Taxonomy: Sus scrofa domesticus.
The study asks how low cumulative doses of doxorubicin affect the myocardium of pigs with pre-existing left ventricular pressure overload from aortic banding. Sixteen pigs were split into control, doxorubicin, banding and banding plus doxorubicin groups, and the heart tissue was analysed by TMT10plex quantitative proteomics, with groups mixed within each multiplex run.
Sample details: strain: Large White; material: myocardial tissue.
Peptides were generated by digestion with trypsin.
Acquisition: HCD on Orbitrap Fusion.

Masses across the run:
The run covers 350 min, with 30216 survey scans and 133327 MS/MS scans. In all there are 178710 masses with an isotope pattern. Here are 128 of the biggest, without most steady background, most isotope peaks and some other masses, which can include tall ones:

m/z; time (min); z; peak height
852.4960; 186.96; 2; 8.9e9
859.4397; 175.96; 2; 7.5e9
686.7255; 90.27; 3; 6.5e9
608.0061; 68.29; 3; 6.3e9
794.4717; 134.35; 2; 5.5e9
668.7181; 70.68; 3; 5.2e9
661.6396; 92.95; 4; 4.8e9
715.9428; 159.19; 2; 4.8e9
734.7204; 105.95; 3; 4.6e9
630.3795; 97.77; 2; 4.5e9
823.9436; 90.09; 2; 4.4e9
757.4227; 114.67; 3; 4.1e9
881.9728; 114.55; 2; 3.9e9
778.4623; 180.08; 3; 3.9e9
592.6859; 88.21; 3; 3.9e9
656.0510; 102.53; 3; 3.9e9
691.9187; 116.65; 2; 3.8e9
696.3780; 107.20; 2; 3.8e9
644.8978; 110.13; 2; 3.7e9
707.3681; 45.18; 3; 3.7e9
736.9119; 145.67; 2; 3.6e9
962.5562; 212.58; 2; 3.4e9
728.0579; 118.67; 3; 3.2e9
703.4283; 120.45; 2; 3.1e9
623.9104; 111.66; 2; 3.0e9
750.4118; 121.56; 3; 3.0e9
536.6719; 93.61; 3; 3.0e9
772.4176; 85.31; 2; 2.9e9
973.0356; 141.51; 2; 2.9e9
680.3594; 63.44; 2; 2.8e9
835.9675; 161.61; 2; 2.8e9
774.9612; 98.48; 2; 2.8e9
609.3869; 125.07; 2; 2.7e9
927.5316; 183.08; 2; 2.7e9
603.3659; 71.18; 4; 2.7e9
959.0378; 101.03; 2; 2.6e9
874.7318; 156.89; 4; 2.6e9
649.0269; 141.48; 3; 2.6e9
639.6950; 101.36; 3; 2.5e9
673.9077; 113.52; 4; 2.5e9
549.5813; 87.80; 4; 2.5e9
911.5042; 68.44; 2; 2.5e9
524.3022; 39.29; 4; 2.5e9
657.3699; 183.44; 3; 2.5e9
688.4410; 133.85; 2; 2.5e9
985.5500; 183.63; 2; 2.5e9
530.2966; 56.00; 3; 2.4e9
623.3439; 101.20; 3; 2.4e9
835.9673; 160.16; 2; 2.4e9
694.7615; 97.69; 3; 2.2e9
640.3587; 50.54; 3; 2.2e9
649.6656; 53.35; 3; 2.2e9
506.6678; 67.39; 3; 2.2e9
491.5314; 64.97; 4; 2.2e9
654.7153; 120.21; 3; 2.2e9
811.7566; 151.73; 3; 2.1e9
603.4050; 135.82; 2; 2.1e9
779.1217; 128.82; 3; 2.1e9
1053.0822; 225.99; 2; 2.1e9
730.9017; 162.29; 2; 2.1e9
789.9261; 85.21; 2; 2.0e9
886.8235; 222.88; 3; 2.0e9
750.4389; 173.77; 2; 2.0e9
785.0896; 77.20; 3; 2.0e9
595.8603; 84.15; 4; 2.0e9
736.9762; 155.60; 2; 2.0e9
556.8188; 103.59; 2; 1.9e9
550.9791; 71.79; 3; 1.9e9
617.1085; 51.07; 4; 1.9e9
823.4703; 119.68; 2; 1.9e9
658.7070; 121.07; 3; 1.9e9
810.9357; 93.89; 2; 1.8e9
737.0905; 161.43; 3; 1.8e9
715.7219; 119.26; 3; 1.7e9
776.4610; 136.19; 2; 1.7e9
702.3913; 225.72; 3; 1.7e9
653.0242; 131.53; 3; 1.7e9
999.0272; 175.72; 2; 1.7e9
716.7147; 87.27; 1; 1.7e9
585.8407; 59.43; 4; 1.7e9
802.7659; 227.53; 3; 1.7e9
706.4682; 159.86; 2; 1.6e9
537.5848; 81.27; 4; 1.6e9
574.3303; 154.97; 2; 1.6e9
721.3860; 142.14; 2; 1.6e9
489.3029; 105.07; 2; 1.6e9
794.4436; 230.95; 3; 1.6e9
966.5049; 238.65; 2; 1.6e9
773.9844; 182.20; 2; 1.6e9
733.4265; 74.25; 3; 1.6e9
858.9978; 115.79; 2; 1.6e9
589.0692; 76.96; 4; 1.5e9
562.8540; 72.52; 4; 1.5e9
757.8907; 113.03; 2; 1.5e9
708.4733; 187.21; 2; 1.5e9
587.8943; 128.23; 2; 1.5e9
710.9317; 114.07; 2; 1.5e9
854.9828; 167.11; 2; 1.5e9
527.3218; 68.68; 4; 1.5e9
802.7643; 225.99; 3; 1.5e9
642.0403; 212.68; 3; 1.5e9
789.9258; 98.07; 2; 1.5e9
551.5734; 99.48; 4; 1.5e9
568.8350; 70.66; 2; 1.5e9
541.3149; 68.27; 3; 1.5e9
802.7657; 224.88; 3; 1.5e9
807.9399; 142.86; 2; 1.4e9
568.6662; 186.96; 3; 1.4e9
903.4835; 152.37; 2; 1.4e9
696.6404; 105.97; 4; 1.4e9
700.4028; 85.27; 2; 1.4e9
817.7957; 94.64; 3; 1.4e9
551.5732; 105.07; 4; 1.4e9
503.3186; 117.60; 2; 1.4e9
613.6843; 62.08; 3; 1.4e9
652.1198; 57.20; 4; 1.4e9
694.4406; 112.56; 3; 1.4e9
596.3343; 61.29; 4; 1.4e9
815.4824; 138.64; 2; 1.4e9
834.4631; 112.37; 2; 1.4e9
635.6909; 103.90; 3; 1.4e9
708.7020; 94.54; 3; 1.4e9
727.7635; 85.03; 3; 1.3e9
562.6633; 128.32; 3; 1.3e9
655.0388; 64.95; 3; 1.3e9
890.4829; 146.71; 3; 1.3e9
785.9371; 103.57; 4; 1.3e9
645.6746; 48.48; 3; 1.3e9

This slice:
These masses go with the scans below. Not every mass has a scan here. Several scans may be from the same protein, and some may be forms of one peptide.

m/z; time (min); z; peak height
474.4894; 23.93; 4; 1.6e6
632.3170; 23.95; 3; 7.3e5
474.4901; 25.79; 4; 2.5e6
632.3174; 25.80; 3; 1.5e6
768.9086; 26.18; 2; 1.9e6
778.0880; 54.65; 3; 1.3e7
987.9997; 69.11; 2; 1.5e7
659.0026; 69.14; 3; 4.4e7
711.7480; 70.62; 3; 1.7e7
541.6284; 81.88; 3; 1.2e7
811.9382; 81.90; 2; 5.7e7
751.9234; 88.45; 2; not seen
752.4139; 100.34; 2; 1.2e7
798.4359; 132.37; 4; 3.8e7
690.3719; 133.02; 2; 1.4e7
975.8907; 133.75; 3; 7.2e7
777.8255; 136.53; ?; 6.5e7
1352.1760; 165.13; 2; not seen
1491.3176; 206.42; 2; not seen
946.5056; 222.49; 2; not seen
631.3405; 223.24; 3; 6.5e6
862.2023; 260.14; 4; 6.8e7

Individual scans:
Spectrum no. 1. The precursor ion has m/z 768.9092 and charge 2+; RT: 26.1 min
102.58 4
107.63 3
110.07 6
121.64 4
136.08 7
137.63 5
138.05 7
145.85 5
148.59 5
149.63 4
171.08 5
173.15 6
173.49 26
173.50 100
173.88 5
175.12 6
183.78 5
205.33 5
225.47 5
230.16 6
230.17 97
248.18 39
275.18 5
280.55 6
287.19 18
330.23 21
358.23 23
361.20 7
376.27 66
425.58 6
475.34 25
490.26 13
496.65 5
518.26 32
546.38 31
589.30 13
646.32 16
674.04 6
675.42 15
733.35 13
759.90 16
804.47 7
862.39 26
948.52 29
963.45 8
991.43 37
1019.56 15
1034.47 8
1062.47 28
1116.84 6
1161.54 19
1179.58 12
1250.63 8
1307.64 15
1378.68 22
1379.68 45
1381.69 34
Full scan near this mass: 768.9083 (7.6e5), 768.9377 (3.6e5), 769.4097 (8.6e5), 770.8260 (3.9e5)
Peak assignments: y1 +K[TMT6plex] 376.27 | y2 +V 475.34 | y3 +A 546.38 | y4 +E 675.42 | y5 +E 804.47 | y7 +GS 948.52 | y8 +A 1019.56 | y9 +C[Carbamidomethyl] 1179.58 | y10 +A 1250.63 | b1 +[TMT6plex]-G 287.19 | b2 +A 358.23 | b3 +C[Carbamidomethyl] 518.26 | b4 +A 589.30 | b5 +G 646.32 | b6 +S 733.35 | b7 +E 862.39 | b8 +E 991.43 | b9 +A 1062.47 | b10 +V 1161.54 | a2 330.23 | a3 490.26 | a9 1034.47 | precursor-H2O++ 759.90 | cleaved tag 230.17
Matches:
1. [TMT6plex]-GAC[Carbamidomethyl]AGSEEAVK[TMT6plex]: 99%

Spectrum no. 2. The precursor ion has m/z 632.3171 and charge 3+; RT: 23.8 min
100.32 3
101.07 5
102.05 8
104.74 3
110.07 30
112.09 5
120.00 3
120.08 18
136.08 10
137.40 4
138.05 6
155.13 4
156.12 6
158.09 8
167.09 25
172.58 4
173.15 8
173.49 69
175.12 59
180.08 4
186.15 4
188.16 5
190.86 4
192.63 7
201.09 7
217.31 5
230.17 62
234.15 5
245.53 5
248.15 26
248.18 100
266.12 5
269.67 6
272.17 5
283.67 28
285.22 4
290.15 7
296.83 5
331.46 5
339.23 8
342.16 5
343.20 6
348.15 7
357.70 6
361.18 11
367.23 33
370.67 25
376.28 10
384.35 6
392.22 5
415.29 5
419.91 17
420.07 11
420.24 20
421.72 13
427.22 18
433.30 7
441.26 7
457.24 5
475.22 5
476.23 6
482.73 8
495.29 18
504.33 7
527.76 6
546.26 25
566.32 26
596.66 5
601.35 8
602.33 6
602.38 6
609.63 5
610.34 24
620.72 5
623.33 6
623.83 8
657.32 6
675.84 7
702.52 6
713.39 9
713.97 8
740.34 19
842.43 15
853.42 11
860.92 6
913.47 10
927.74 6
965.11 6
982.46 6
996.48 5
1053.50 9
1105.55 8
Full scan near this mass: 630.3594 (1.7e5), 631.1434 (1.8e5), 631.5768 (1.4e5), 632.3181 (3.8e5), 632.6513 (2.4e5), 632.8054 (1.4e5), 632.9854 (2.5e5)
Peak assignments: y1 +R 175.12 | y2 +D 290.15 | y3 +A 361.18 | y4 +N 475.22 | y5 +A 546.26 | y6 +H[Carbamidomethyl] 740.34 | y6++ 370.67 | y7 +L 853.42 | y7++ 427.22 | y8 +E 982.46 | y9 +A 1053.50 | b1 +[TMT6plex]-H 367.23 | b2 +Q 495.29 | b2++ 248.15 | b3 +A 566.32 | b3++ 283.67 | b4 +F 713.39 | b5 +E 842.43 | b5++ 421.72 | b6 +A 913.47 | b6++ 457.24 | b13++ 860.92 | y1-NH3 158.09 | y3-NH3++ 172.58 | y8-H2O++ 482.73 | a1 339.23 | int. EA 201.09 | int. H[Carbamidomethyl]A 266.12 | int. AFE 348.15 | immonium Q 101.07 | immonium E 102.05 | immonium H 110.07 | immonium R-NH3 112.09 | immonium F 120.08 | cleaved tag 230.17
Matches:
1. [TMT6plex]-HQAFEAELH[Carbamidomethyl]ANADR: 90%

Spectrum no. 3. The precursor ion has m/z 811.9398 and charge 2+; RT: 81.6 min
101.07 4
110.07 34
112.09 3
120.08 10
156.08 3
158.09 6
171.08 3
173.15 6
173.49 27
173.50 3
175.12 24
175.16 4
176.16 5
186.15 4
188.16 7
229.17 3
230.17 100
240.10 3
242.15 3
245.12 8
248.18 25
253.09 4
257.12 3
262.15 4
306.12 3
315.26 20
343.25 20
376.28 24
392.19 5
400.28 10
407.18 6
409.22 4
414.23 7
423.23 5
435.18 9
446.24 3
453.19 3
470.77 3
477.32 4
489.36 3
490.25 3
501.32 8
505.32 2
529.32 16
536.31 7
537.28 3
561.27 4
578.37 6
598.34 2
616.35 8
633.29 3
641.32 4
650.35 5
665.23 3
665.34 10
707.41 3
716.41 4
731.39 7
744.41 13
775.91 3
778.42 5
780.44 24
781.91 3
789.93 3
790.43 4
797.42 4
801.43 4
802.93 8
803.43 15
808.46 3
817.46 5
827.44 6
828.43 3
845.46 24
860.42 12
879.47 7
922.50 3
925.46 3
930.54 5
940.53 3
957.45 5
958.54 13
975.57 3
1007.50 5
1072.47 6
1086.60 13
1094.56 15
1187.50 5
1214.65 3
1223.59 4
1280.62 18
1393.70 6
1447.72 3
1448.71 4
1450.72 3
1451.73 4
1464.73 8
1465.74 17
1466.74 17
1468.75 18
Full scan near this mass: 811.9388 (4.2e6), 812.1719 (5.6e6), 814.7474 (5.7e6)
Peak assignments: y1 +R 175.12 | y2 +S 262.15 | y3 +F 409.22 | y4 +Q 537.28 | y5 +Q 665.34 | y6 +L 778.42 | y7 +T 879.47 | y9 +SQ 1094.56 | y10 +E 1223.59 | y11 +G 1280.62 | b1 +[TMT6plex]-L 343.25 | b2 +G 400.28 | b3 +E 529.32 | b4 +S 616.35 | b5 +Q 744.41 | b6 +T 845.46 | b7 +L 958.54 | b8 +Q 1086.60 | b9 +Q 1214.65 | y1-NH3 158.09 | y2-NH3 245.12 | y3-NH3 392.19 | b4-H2O 598.34 | b6-H2O 827.44 | b6-NH3 828.43 | b7-H2O 940.53 | a1 315.26 | a3 501.32 | a5 716.41 | a6 817.46 | a7 930.54 | precursor-H2O++ 802.93 | precursor-NH3++ 803.43 | immonium Q 101.07 | immonium R-NH3 112.09 | immonium F 120.08 | cleaved tag 230.17
Matches:
1. [TMT6plex]-LGESQTLQQFSR: 99%

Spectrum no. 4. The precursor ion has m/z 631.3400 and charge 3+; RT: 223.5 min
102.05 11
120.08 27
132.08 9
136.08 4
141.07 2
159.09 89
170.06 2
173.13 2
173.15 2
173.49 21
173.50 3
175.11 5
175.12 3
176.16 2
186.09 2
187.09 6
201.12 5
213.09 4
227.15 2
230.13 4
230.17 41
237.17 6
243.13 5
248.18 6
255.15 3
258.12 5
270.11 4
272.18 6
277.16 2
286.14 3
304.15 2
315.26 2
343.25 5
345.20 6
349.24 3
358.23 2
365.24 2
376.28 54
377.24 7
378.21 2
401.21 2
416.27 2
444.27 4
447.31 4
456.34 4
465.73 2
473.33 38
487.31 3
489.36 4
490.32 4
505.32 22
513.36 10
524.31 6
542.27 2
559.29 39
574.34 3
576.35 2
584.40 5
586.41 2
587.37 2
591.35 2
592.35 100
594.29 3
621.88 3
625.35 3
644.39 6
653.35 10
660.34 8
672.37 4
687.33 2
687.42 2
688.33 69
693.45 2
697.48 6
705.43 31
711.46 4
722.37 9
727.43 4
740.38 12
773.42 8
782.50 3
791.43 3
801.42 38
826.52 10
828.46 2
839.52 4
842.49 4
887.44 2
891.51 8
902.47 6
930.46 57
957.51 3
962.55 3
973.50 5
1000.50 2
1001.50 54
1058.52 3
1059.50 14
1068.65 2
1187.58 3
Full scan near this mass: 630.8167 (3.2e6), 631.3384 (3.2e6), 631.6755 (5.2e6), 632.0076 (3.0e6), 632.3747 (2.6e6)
Peak assignments: y1 +K[TMT6plex] 376.28 | y2 +E 505.32 | y3 +S 592.35 | y4 +I 705.43 | y5 +W 891.51 | y6 +A 962.55 | b1 +[TMT6plex]-D 345.20 | b2 +V 444.27 | b3 +D 559.29 | b4 +E 688.33 | b5 +I 801.42 | b6 +E 930.46 | b7 +A 1001.50 | b8 +W 1187.58 | y2-H2O 487.31 | y3-H2O 574.34 | y4-H2O 687.42 | a2 416.27 | a4 660.34 | a5 773.42 | a6 902.47 | a7 973.50 | int. IS-CO 173.13 | int. IS 201.12 | int. AW-CO 230.13 | int. EI 243.13 | int. AW 258.12 | immonium E 102.05 | immonium W 159.09 | cleaved tag 230.17
Matches:
1. [TMT6plex]-DVDEIEAWISEK[TMT6plex]: 99%

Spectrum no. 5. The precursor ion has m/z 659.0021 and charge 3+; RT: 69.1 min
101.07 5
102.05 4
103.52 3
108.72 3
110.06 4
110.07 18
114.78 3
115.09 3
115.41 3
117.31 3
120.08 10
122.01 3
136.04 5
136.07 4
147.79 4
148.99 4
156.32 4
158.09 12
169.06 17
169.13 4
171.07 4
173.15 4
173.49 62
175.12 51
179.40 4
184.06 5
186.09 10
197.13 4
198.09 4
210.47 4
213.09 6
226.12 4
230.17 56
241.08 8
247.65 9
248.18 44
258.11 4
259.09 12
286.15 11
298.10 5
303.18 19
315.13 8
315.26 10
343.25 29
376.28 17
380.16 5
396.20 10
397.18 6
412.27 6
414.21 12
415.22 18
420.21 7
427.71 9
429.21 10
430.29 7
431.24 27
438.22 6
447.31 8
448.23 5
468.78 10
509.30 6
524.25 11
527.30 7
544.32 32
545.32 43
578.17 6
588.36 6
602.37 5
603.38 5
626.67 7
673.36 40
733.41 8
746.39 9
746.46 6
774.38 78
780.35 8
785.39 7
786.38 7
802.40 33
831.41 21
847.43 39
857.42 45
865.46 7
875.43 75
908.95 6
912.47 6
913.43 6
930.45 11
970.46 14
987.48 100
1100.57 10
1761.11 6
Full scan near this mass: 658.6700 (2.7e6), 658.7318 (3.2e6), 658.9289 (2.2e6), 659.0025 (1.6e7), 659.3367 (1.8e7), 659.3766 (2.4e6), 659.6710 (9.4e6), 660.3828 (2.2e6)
Peak assignments: y1 +R 175.12 | y2 +Q 303.18 | y3 +Q 431.24 | y4 +I 544.32 | y5 +E 673.36 | y6 +E 802.40 | y7 +Q 930.45 | y8 +G 987.48 | y9 +I 1100.57 | b1 +[TMT6plex]-L 343.25 | b2 +S 430.29 | b3 +D 545.32 | b5 +DN 774.38 | b6 +T 875.43 | y1-NH3 158.09 | y2-NH3 286.15 | y3-NH3 414.21 | y7-NH3 913.43 | y8-NH3 970.46 | b2-H2O 412.27 | b6-H2O 857.42 | a1 315.26 | a5 746.39 | a6 847.43 | int. GQ 186.09 | int. EE-H2O 241.08 | int. QE 258.11 | int. EE 259.09 | int. GQE 315.13 | immonium Q 101.07 | immonium E 102.05 | cleaved tag 230.17
Matches:
1. [TMT6plex]-LSDDNTIGQEEIQQR: 99%

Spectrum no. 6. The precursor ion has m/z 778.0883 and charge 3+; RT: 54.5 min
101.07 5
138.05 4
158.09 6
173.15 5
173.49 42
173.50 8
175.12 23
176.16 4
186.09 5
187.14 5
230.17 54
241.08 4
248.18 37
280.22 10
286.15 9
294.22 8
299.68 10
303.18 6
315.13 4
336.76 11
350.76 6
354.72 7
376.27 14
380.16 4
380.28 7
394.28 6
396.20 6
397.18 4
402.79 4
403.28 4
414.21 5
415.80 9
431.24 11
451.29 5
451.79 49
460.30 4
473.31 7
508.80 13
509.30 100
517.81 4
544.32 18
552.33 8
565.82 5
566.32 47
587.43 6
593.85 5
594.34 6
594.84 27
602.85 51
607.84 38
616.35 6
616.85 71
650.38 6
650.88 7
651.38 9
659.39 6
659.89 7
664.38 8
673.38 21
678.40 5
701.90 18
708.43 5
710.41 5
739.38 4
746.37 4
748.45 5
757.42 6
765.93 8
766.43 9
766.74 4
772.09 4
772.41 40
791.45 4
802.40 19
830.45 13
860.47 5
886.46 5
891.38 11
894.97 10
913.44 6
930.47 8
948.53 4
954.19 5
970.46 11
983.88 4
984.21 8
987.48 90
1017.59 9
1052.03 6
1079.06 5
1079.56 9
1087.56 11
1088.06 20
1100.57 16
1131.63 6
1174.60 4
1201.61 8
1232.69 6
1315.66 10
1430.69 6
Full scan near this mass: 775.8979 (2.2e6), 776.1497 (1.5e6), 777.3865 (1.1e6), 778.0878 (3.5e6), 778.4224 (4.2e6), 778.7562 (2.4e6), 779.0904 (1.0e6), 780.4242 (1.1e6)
Compared with scan 5, this peptide measures about 357.26 Da heavier. Recurring here: scan 5's y1, y2, y3, y4, y6, y7, y8 and y9. Shifted by that mass: scan 5's b5 to 1131.63 (b6 here), b6 to 1232.69 (b7 here).
Peak assignments: y1 +R 175.12 | y2 +Q 303.18 | y3 +Q 431.24 | y4 +I 544.32 | y6 +EE 802.40 | y7 +Q 930.47 | y8 +G 987.48 | y9 +I 1100.57 | y10 +T 1201.61 | y11 +N 1315.66 | y12 +D 1430.69 | b1 +[TMT6plex]-K[TMT6plex] 587.43 | b1++ 294.22 | b2++ +L 350.76 | b3++ +S 394.28 | b4++ +D 451.79 | b5 +D 1017.59 | b5++ 509.30 | b6 +N 1131.63 | b6++ 566.32 | b7 +T 1232.69 | b7++ 616.85 | b9++ +IG 701.90 | b10++ +Q 765.93 | b11++ +E 830.45 | b12++ +E 894.97 | y1-NH3 158.09 | y2-NH3 286.15 | y3-NH3 414.21 | y7-NH3 913.44 | y8-NH3 970.46 | b7-H2O++ 607.84 | b8-H2O++ 664.38 | b10-NH3++ 757.42 | b12-NH3++ 886.46 | precursor-H2O+++ 772.09 | precursor-NH3+++ 772.41 | int. GQ 186.09 | int. GQE 315.13 | immonium Q 101.07 | cleaved tag 230.17 | b10++ M+1 766.43
Matches:
1. [TMT6plex]-K[TMT6plex]LSDDNTIGQEEIQQR: 99%

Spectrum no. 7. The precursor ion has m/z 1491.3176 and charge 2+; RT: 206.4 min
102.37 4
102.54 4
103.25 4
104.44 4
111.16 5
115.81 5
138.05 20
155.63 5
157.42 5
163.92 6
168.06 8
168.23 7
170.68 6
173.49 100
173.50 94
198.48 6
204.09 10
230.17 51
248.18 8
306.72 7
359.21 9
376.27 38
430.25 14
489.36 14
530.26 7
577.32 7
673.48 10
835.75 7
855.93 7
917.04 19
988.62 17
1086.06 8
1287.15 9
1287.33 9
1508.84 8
Peak assignments: y1 +K[TMT6plex] 376.27 | y2 +I 489.36 | y4 +AL 673.48 | y7 +SVE 988.62 | y13++ 917.04 | b1 +[TMT6plex]-E 359.21 | b2 +A 430.25 | b3 +F 577.32 | cleaved tag 230.17
Matches:
1. [TMT6plex]-EAFLNTEDK[TMT6plex]GDSLDSVEALIK[TMT6plex]: 90%

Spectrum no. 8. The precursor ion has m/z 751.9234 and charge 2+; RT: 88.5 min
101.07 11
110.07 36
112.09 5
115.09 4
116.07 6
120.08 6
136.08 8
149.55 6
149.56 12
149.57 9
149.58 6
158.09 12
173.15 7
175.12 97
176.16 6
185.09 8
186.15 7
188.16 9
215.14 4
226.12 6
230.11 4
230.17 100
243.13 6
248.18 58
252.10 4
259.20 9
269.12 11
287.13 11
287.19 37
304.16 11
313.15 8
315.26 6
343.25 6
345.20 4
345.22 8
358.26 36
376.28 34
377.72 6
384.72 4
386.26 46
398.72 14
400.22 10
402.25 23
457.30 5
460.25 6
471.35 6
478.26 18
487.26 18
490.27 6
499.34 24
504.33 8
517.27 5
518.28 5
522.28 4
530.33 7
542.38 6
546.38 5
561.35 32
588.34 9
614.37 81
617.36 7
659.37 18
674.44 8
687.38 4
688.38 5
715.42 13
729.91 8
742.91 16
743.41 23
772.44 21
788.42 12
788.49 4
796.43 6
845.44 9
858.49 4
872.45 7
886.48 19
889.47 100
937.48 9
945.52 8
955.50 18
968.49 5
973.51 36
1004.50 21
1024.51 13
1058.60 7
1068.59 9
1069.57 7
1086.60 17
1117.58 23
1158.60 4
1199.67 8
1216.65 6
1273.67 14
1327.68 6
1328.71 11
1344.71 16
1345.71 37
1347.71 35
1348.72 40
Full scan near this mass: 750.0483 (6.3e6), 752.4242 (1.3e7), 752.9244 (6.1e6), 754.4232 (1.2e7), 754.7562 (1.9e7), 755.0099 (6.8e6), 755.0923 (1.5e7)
Peak assignments: y1 +R 175.12 | y2 +E 304.16 | y4 +LI 530.33 | y5 +S 617.36 | y7 +GN 788.42 | y8 +T 889.47 | y9 +D 1004.50 | y10 +I 1117.58 | y11 +V 1216.65 | b1 +[TMT6plex]-G 287.19 | b2 +V 386.26 | b3 +I 499.34 | b4 +D 614.37 | b5 +T 715.42 | b6 +G 772.44 | b7 +N 886.48 | b8 +S 973.51 | b9 +L 1086.60 | b10 +I 1199.67 | y1-NH3 158.09 | y2-NH3 287.13 | y3-NH3 400.22 | y8-NH3 872.45 | b8-H2O 955.50 | b9-H2O 1068.59 | b9-NH3 1069.57 | a1 259.20 | a2 358.26 | a3 471.35 | a7 858.49 | a8 945.52 | a9 1058.60 | precursor-H2O++ 742.91 | precursor-NH3++ 743.41 | int. IE-CO 215.14 | int. IE 243.13 | immonium R-NH3 112.09 | cleaved tag 230.17
Matches:
1. [TMT6plex]-GVIDTGNSLIER: 99%

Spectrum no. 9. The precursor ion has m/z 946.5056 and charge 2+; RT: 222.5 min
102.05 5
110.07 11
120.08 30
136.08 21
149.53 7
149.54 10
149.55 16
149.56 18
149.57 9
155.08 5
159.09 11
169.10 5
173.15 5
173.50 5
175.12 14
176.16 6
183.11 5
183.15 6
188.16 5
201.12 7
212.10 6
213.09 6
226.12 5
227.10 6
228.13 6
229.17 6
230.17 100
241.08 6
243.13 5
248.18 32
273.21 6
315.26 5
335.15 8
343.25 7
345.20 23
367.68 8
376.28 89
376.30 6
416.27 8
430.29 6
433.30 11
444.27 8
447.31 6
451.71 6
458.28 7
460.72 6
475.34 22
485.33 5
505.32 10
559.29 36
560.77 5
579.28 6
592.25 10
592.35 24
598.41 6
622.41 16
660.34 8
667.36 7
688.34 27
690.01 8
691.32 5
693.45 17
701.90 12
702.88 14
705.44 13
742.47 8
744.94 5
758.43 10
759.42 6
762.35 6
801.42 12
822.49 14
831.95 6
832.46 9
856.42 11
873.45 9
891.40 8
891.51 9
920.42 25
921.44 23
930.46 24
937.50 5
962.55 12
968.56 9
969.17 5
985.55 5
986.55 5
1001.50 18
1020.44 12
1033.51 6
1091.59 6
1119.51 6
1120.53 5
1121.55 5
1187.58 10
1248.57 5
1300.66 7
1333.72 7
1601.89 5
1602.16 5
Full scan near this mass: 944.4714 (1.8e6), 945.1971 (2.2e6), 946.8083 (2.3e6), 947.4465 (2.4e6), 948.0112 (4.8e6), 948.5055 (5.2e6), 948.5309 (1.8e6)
Same neutral mass as scan 4, in a different charge state. The peaks in common include scan 4's b7, b8, y1, y2, y3, y4, y5 and y6.
Peak assignments: y1 +K[TMT6plex] 376.28 | y2 +E 505.32 | y3 +S 592.35 | y4 +I 705.44 | y5 +W 891.51 | y6 +A 962.55 | y7 +E 1091.59 | y9 +EI 1333.72 | y9++ 667.36 | b1 +[TMT6plex]-D 345.20 | b2 +V 444.27 | b3 +D 559.29 | b4 +E 688.34 | b5 +I 801.42 | b6 +E 930.46 | b7 +A 1001.50 | b8 +W 1187.58 | b9 +I 1300.66 | a2 416.27 | a4 660.34 | precursor-H2O++ 937.50 | immonium E 102.05 | immonium W 159.09 | cleaved tag 230.17
Matches:
1. [TMT6plex]-DVDEIEAWISEK[TMT6plex]: 99%

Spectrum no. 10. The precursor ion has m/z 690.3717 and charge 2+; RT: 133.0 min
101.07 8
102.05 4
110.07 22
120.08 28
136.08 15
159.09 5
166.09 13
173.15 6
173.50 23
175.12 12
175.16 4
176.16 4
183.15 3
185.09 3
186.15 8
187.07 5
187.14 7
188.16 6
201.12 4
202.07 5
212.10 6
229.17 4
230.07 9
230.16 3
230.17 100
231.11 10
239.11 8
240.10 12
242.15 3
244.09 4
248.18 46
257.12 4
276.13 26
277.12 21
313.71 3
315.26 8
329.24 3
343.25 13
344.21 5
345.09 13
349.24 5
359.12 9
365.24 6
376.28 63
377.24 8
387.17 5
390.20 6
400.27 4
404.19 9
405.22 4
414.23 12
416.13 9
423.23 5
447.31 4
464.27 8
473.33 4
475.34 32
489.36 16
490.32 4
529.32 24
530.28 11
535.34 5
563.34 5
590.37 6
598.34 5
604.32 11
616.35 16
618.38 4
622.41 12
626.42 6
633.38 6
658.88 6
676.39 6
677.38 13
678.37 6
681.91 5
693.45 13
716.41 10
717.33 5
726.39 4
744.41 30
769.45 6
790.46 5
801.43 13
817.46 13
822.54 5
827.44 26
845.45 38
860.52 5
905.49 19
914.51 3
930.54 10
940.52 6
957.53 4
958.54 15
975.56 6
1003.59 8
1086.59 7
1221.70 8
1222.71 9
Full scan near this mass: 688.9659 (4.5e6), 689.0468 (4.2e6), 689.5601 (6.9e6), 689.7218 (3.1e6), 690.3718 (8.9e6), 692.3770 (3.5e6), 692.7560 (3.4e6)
Compared with scan 3, this peptide measures about 243.14 Da lighter. Recurring here: that scan's b1, b2, b3, b4, b5, b6, b7 and b8. Moved by the same mass: that scan's y3 to 166.09 (y1 here).
Peak assignments: y1 +F 166.09 | b1 +[TMT6plex]-L 343.25 | b2 +G 400.27 | b3 +E 529.32 | b4 +S 616.35 | b5 +Q 744.41 | b6 +T 845.45 | b7 +L 958.54 | b8 +Q 1086.59 | y2-H2O 276.13 | y2-NH3 277.12 | y3-H2O 404.19 | b4-H2O 598.34 | b5-H2O 726.39 | b6-H2O 827.44 | b7-H2O 940.52 | a1 315.26 | a5 716.41 | a6 817.46 | a7 930.54 | immonium Q 101.07 | immonium E 102.05 | immonium F 120.08 | cleaved tag 230.17
Matches:
1. [TMT6plex]-LGESQTLQQF: 99%

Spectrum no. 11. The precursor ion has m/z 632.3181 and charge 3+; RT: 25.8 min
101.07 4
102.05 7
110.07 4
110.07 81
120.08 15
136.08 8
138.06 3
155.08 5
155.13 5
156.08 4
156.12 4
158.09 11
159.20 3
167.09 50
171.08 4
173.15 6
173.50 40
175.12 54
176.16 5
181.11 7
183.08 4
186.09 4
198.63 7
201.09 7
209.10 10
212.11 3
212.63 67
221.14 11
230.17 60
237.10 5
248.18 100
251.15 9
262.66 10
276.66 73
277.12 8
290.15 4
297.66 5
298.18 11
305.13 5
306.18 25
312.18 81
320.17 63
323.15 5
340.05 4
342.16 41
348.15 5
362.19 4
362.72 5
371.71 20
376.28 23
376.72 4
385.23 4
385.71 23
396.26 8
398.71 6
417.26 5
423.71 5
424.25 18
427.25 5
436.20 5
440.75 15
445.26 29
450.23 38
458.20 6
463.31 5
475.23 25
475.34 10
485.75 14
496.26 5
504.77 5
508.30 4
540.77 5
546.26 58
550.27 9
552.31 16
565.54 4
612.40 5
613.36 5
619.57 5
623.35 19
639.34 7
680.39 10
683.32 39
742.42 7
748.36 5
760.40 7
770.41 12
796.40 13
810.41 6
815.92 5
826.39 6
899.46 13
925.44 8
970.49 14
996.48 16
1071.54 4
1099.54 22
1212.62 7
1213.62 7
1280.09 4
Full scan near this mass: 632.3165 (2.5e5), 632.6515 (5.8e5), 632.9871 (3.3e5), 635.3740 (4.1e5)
Same precursor as scan 2, but 2 min later. A modification may sit on another residue here, which would move the fragments between the two sites. The peaks in common include that scan's y1, y2, y4 and y5.
Peak assignments: y1 +R 175.12 | y2 +D 290.15 | y4 +NA 475.23 | y5 +A 546.26 | y6 +H 683.32 | y6++ 342.16 | y7 +L 796.40 | y7++ 398.71 | y8 +E 925.44 | y9 +A 996.48 | b1 +[TMT6plex]-H[Carbamidomethyl] 424.25 | b1++ 212.63 | b2 +Q 552.31 | b2++ 276.66 | b3 +A 623.35 | b3++ 312.18 | b4 +F 770.41 | b4++ 385.71 | b5 +E 899.46 | b5++ 450.23 | b6 +A 970.49 | b6++ 485.75 | b7 +E 1099.54 | b7++ 550.27 | b8 +L 1212.62 | y1-NH3 158.09 | y4-NH3 458.20 | a1 396.26 | a4 742.42 | a7 1071.54 | int. HA-CO 181.11 | int. EA-H2O 183.08 | int. AN 186.09 | int. EA 201.09 | int. HA 209.10 | int. LH 251.15 | int. FE 277.12 | int. HAN 323.15 | int. AFE 348.15 | immonium Q 101.07 | immonium E 102.05 | immonium H 110.07 | immonium F 120.08 | cleaved tag 230.17 | b8 M+1 1213.62
Matches:
1. [TMT6plex]-H[Carbamidomethyl]QAFEAELHANADR: 90%

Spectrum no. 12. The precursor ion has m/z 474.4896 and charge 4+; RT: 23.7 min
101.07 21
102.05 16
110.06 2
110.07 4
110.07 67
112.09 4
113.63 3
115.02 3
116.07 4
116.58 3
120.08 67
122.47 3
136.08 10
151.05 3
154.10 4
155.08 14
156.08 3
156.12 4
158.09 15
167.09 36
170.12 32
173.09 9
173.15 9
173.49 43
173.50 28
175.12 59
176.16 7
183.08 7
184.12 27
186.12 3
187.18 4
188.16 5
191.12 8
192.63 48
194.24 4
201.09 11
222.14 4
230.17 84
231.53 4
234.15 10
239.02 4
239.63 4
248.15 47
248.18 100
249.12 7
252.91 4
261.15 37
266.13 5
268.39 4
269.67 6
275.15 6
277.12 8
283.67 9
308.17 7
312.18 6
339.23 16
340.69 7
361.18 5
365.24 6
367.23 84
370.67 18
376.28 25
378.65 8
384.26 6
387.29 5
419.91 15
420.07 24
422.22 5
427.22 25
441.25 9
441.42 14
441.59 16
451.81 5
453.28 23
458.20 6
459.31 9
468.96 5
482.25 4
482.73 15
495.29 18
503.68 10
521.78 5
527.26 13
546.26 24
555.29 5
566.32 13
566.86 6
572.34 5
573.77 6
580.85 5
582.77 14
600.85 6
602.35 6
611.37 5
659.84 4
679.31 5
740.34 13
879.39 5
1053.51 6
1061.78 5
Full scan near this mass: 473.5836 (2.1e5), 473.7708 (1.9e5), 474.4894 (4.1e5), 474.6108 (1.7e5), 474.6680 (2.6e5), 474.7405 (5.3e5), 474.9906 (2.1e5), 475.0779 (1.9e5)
Same neutral mass as scan 2, in a different charge state and at about the same time. Recurring here: scan 2's b3++, y1, y3, y5, y6, y6++, y7++ and y9.
Peak assignments: y1 +R 175.12 | y3 +AD 361.18 | y5 +AN 546.26 | y6 +H[Carbamidomethyl] 740.34 | y6++ 370.67 | y7++ +L 427.22 | y9 +AE 1053.51 | y9++ 527.26 | b1 +[TMT6plex]-H 367.23 | b1++ 184.12 | b2 +Q 495.29 | b2++ 248.15 | b3 +A 566.32 | b3++ 283.67 | y1-NH3 158.09 | y4-NH3 458.20 | y8-H2O++ 482.73 | y10-H2O++ 582.77 | b2-NH3++ 239.63 | b3-NH3++ 275.15 | a1 339.23 | immonium Q 101.07 | immonium E 102.05 | immonium H 110.07 | immonium R-NH3 112.09 | immonium F 120.08 | cleaved tag 230.17
Matches:
1. [TMT6plex]-HQAFEAELH[Carbamidomethyl]ANADR: 90%

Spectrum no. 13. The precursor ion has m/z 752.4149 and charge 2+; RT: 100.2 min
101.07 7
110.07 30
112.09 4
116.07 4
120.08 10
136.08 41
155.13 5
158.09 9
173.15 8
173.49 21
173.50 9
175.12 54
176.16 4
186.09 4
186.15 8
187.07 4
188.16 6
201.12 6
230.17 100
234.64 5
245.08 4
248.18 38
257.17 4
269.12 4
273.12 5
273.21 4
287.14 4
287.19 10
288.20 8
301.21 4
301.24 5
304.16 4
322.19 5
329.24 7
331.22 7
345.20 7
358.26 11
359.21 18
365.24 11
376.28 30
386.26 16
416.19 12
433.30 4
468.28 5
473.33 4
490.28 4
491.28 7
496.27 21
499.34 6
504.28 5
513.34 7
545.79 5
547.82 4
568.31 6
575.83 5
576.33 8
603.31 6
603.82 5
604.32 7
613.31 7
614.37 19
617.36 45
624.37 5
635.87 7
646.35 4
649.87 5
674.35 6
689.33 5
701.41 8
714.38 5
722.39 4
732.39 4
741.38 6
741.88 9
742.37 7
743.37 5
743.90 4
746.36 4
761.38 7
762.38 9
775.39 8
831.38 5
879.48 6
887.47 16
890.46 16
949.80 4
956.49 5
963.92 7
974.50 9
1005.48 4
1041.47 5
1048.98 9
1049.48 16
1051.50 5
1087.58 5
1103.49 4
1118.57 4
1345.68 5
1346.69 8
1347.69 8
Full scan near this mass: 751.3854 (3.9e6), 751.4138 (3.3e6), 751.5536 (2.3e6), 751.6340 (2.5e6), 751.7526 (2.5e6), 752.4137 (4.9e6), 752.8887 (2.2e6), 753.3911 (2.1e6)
Against scan 8, the neutral mass is about 0.98 Da heavier. The peaks in common include that scan's b1, b2, b3, b4, y1, y2 and y5. Moved by the same mass: scan 8's b7 to 887.47, b8 to 974.50, b9 to 1087.58, y8 to 890.46, y9 to 1005.48.
Peak assignments: y1 +R 175.12 | y2 +E 304.16 | y5 +SLI 617.36 | y6 +N[Deamidated] 732.39 | y8 +TG 890.46 | y9 +D 1005.48 | y10 +I 1118.57 | b1 +[TMT6plex]-G 287.19 | b2 +V 386.26 | b3 +I 499.34 | b4 +D 614.37 | b7 +TGN[Deamidated] 887.47 | b8 +S 974.50 | b9 +L 1087.58 | y1-NH3 158.09 | y2-NH3 287.14 | y6-H2O 714.38 | b8-H2O 956.49 | a2 358.26 | precursor-NH3++ 743.90 | immonium R-NH3 112.09 | cleaved tag 230.17
Matches:
1. [TMT6plex]-GVIDTGN[Deamidated]SLIER: 99%

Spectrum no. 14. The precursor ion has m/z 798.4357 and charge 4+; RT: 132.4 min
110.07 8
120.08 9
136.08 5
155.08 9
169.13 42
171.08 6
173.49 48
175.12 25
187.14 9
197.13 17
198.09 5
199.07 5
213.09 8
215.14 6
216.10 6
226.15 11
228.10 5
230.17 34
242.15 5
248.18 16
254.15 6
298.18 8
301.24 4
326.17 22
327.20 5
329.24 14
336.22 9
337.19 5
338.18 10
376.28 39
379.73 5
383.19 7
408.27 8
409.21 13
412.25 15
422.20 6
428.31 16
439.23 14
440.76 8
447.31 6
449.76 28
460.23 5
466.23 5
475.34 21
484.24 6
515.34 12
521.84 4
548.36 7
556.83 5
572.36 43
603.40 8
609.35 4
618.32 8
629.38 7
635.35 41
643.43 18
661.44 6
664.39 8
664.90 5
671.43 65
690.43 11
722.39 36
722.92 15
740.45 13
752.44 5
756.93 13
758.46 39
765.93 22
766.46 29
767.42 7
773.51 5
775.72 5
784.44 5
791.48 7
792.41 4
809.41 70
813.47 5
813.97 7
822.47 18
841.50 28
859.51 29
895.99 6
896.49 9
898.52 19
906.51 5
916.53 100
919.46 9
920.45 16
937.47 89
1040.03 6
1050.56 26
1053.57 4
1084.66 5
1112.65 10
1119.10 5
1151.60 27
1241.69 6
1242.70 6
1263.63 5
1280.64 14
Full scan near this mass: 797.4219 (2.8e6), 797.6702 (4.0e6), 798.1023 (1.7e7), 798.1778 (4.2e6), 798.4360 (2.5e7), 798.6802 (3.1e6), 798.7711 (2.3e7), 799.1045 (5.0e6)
Peak assignments: y1 +K[TMT6plex] 376.28 | y2 +V 475.34 | y3 +Q 603.40 | y4 +S 690.43 | y5 +T 791.48 | y6 +D 906.51 | y7 +F 1053.57 | b3++ +[TMT6plex]-LK[TMT6plex]D 408.27 | b5++ +LN 521.84 | b7++ +SQ 629.38 | b8++ +A 664.90 | b10++ +DS 765.93 | b11++ +L 822.47 | b12++ +M[Oxidation] 895.99 | b10-H2O++ 756.93 | b11-H2O++ 813.47 | immonium F 120.08 | cleaved tag 230.17 | b11-H2O++ M+1 813.97 | b12++ M+1 896.49
Matches:
1. [TMT6plex]-LK[TMT6plex]DLNSQADSLM[Oxidation]TSSAFDTSQVK[TMT6plex] isolated at M+1: 90%

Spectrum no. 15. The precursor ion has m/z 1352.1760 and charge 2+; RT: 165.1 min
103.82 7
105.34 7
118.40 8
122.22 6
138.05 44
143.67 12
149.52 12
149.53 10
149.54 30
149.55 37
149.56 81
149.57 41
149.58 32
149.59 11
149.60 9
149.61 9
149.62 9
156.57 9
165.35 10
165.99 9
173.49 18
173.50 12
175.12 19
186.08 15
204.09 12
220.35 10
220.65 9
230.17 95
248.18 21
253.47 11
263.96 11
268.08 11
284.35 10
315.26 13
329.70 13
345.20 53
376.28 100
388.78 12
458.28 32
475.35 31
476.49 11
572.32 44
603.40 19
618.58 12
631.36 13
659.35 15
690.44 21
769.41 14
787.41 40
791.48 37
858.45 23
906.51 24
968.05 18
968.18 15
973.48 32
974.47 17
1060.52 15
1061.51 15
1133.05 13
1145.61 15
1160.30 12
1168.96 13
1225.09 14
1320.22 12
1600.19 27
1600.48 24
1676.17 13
Peak assignments: y1 +K[TMT6plex] 376.28 | y2 +V 475.35 | y3 +Q 603.40 | y4 +S 690.44 | y5 +T 791.48 | y6 +D 906.51 | b1 +[TMT6plex]-D 345.20 | b2 +L 458.28 | b3 +N 572.32 | b4 +S 659.35 | b5 +Q 787.41 | b6 +A 858.45 | b7 +D 973.48 | b8 +S 1060.52 | b5-H2O 769.41 | a4 631.36 | cleaved tag 230.17
Matches:
1. [TMT6plex]-DLNSQADSLMTSSAFDTSQVK[TMT6plex]: 99%

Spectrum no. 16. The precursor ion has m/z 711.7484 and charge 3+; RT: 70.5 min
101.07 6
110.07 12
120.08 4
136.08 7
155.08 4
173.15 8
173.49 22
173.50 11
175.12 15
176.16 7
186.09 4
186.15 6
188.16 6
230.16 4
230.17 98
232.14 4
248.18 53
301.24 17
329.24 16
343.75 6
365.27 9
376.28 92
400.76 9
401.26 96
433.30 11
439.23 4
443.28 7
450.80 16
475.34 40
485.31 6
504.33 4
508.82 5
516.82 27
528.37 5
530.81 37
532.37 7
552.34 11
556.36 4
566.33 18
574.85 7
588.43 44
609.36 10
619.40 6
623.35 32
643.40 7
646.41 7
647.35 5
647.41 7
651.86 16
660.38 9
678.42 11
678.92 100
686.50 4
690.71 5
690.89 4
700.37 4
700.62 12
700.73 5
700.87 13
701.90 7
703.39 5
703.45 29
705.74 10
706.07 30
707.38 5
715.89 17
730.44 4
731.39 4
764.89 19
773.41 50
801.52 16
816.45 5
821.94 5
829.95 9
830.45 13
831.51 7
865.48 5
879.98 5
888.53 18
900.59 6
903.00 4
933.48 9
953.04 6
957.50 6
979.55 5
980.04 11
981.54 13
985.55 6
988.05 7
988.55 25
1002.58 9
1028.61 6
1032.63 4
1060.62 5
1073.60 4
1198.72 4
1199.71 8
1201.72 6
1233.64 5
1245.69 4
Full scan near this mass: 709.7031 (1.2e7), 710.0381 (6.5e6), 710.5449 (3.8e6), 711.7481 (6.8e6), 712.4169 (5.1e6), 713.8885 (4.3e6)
Peak assignments: y1 +K[TMT6plex] 376.28 | y2 +V 475.34 | y3 +L 588.43 | y4 +D 703.45 | y5 +Q 831.51 | y6 +G 888.53 | y7 +N 1002.58 | y8 +A 1073.60 | y9 +C[Carbamidomethyl] 1233.64 | y12++ +K[TMT6plex]DV 903.00 | b1 +[TMT6plex]-V 329.24 | b2 +K[TMT6plex] 686.50 | b2++ 343.75 | b3 +D 801.52 | b3++ 401.26 | b4 +V 900.59 | b4++ 450.80 | b5 +C[Carbamidomethyl] 1060.62 | b5++ 530.81 | b6++ +A 566.33 | b7 +N 1245.69 | b7++ 623.35 | b8++ +G 651.86 | b9++ +Q 715.89 | b10++ +D 773.41 | b11++ +L 829.95 | y7-NH3 985.55 | b9-NH3++ 707.38 | b10-NH3++ 764.89 | a1 301.24 | a5 1032.63 | precursor-H2O+++ 705.74 | precursor-NH3+++ 706.07 | int. AN 186.09 | immonium Q 101.07 | cleaved tag 230.17 | b11++ M+1 830.45
Matches:
1. [TMT6plex]-VK[TMT6plex]DVC[Carbamidomethyl]ANGQDLVK[TMT6plex]: 99%

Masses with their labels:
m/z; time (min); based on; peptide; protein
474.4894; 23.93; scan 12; [TMT6plex]-HQAFEAELH[Carbamidomethyl]ANADR; SPTAN1
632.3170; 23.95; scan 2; [TMT6plex]-HQAFEAELH[Carbamidomethyl]ANADR; SPTAN1
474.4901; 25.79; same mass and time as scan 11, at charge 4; [TMT6plex]-H[Carbamidomethyl]QAFEAELHANADR; SPTAN1
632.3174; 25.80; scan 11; [TMT6plex]-H[Carbamidomethyl]QAFEAELHANADR; SPTAN1
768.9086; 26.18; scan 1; [TMT6plex]-GAC[Carbamidomethyl]AGSEEAVK[TMT6plex]; SPTAN1
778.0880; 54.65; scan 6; [TMT6plex]-K[TMT6plex]LSDDNTIGQEEIQQR; SPTAN1
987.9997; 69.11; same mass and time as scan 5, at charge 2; [TMT6plex]-LSDDNTIGQEEIQQR; SPTAN1
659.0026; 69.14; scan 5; [TMT6plex]-LSDDNTIGQEEIQQR; SPTAN1
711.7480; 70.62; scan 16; [TMT6plex]-VK[TMT6plex]DVC[Carbamidomethyl]ANGQDLVK[TMT6plex]; SPTAN1
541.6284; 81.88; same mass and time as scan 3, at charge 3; [TMT6plex]-LGESQTLQQFSR; SPTAN1
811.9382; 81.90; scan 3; [TMT6plex]-LGESQTLQQFSR; SPTAN1
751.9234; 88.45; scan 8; [TMT6plex]-GVIDTGNSLIER; SPTAN1
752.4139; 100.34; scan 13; [TMT6plex]-GVIDTGN[Deamidated]SLIER; SPTAN1
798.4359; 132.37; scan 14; [TMT6plex]-LK[TMT6plex]DLNSQADSLM[Oxidation]TSSAFDTSQVK[TMT6plex] isolated at M+1; SPTAN1
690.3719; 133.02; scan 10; [TMT6plex]-LGESQTLQQF; SPTAN1
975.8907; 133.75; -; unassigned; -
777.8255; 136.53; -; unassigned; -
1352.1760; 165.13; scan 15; [TMT6plex]-DLNSQADSLMTSSAFDTSQVK[TMT6plex]; SPTAN1
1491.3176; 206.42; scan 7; [TMT6plex]-EAFLNTEDK[TMT6plex]GDSLDSVEALIK[TMT6plex]; SPTAN1
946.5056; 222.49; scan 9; [TMT6plex]-DVDEIEAWISEK[TMT6plex]; SPTAN1
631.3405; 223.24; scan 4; [TMT6plex]-DVDEIEAWISEK[TMT6plex]; SPTAN1
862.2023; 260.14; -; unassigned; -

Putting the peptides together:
- Scans 1, 2, 3, 4, 5, 6, 7, 8, 9, 10, 11, 12, 13, 14, 15 and 16: 12 peptides of Spectrin alpha chain, non-erythrocytic 1 (SPTAN1, A0A8D1ZZX4). These scans cover residues 1477-1497, 1559-1582, 1609-1622, 1625-1647, 1731-1753, 1846-1861 and 1943-1955 of its 2510 residues.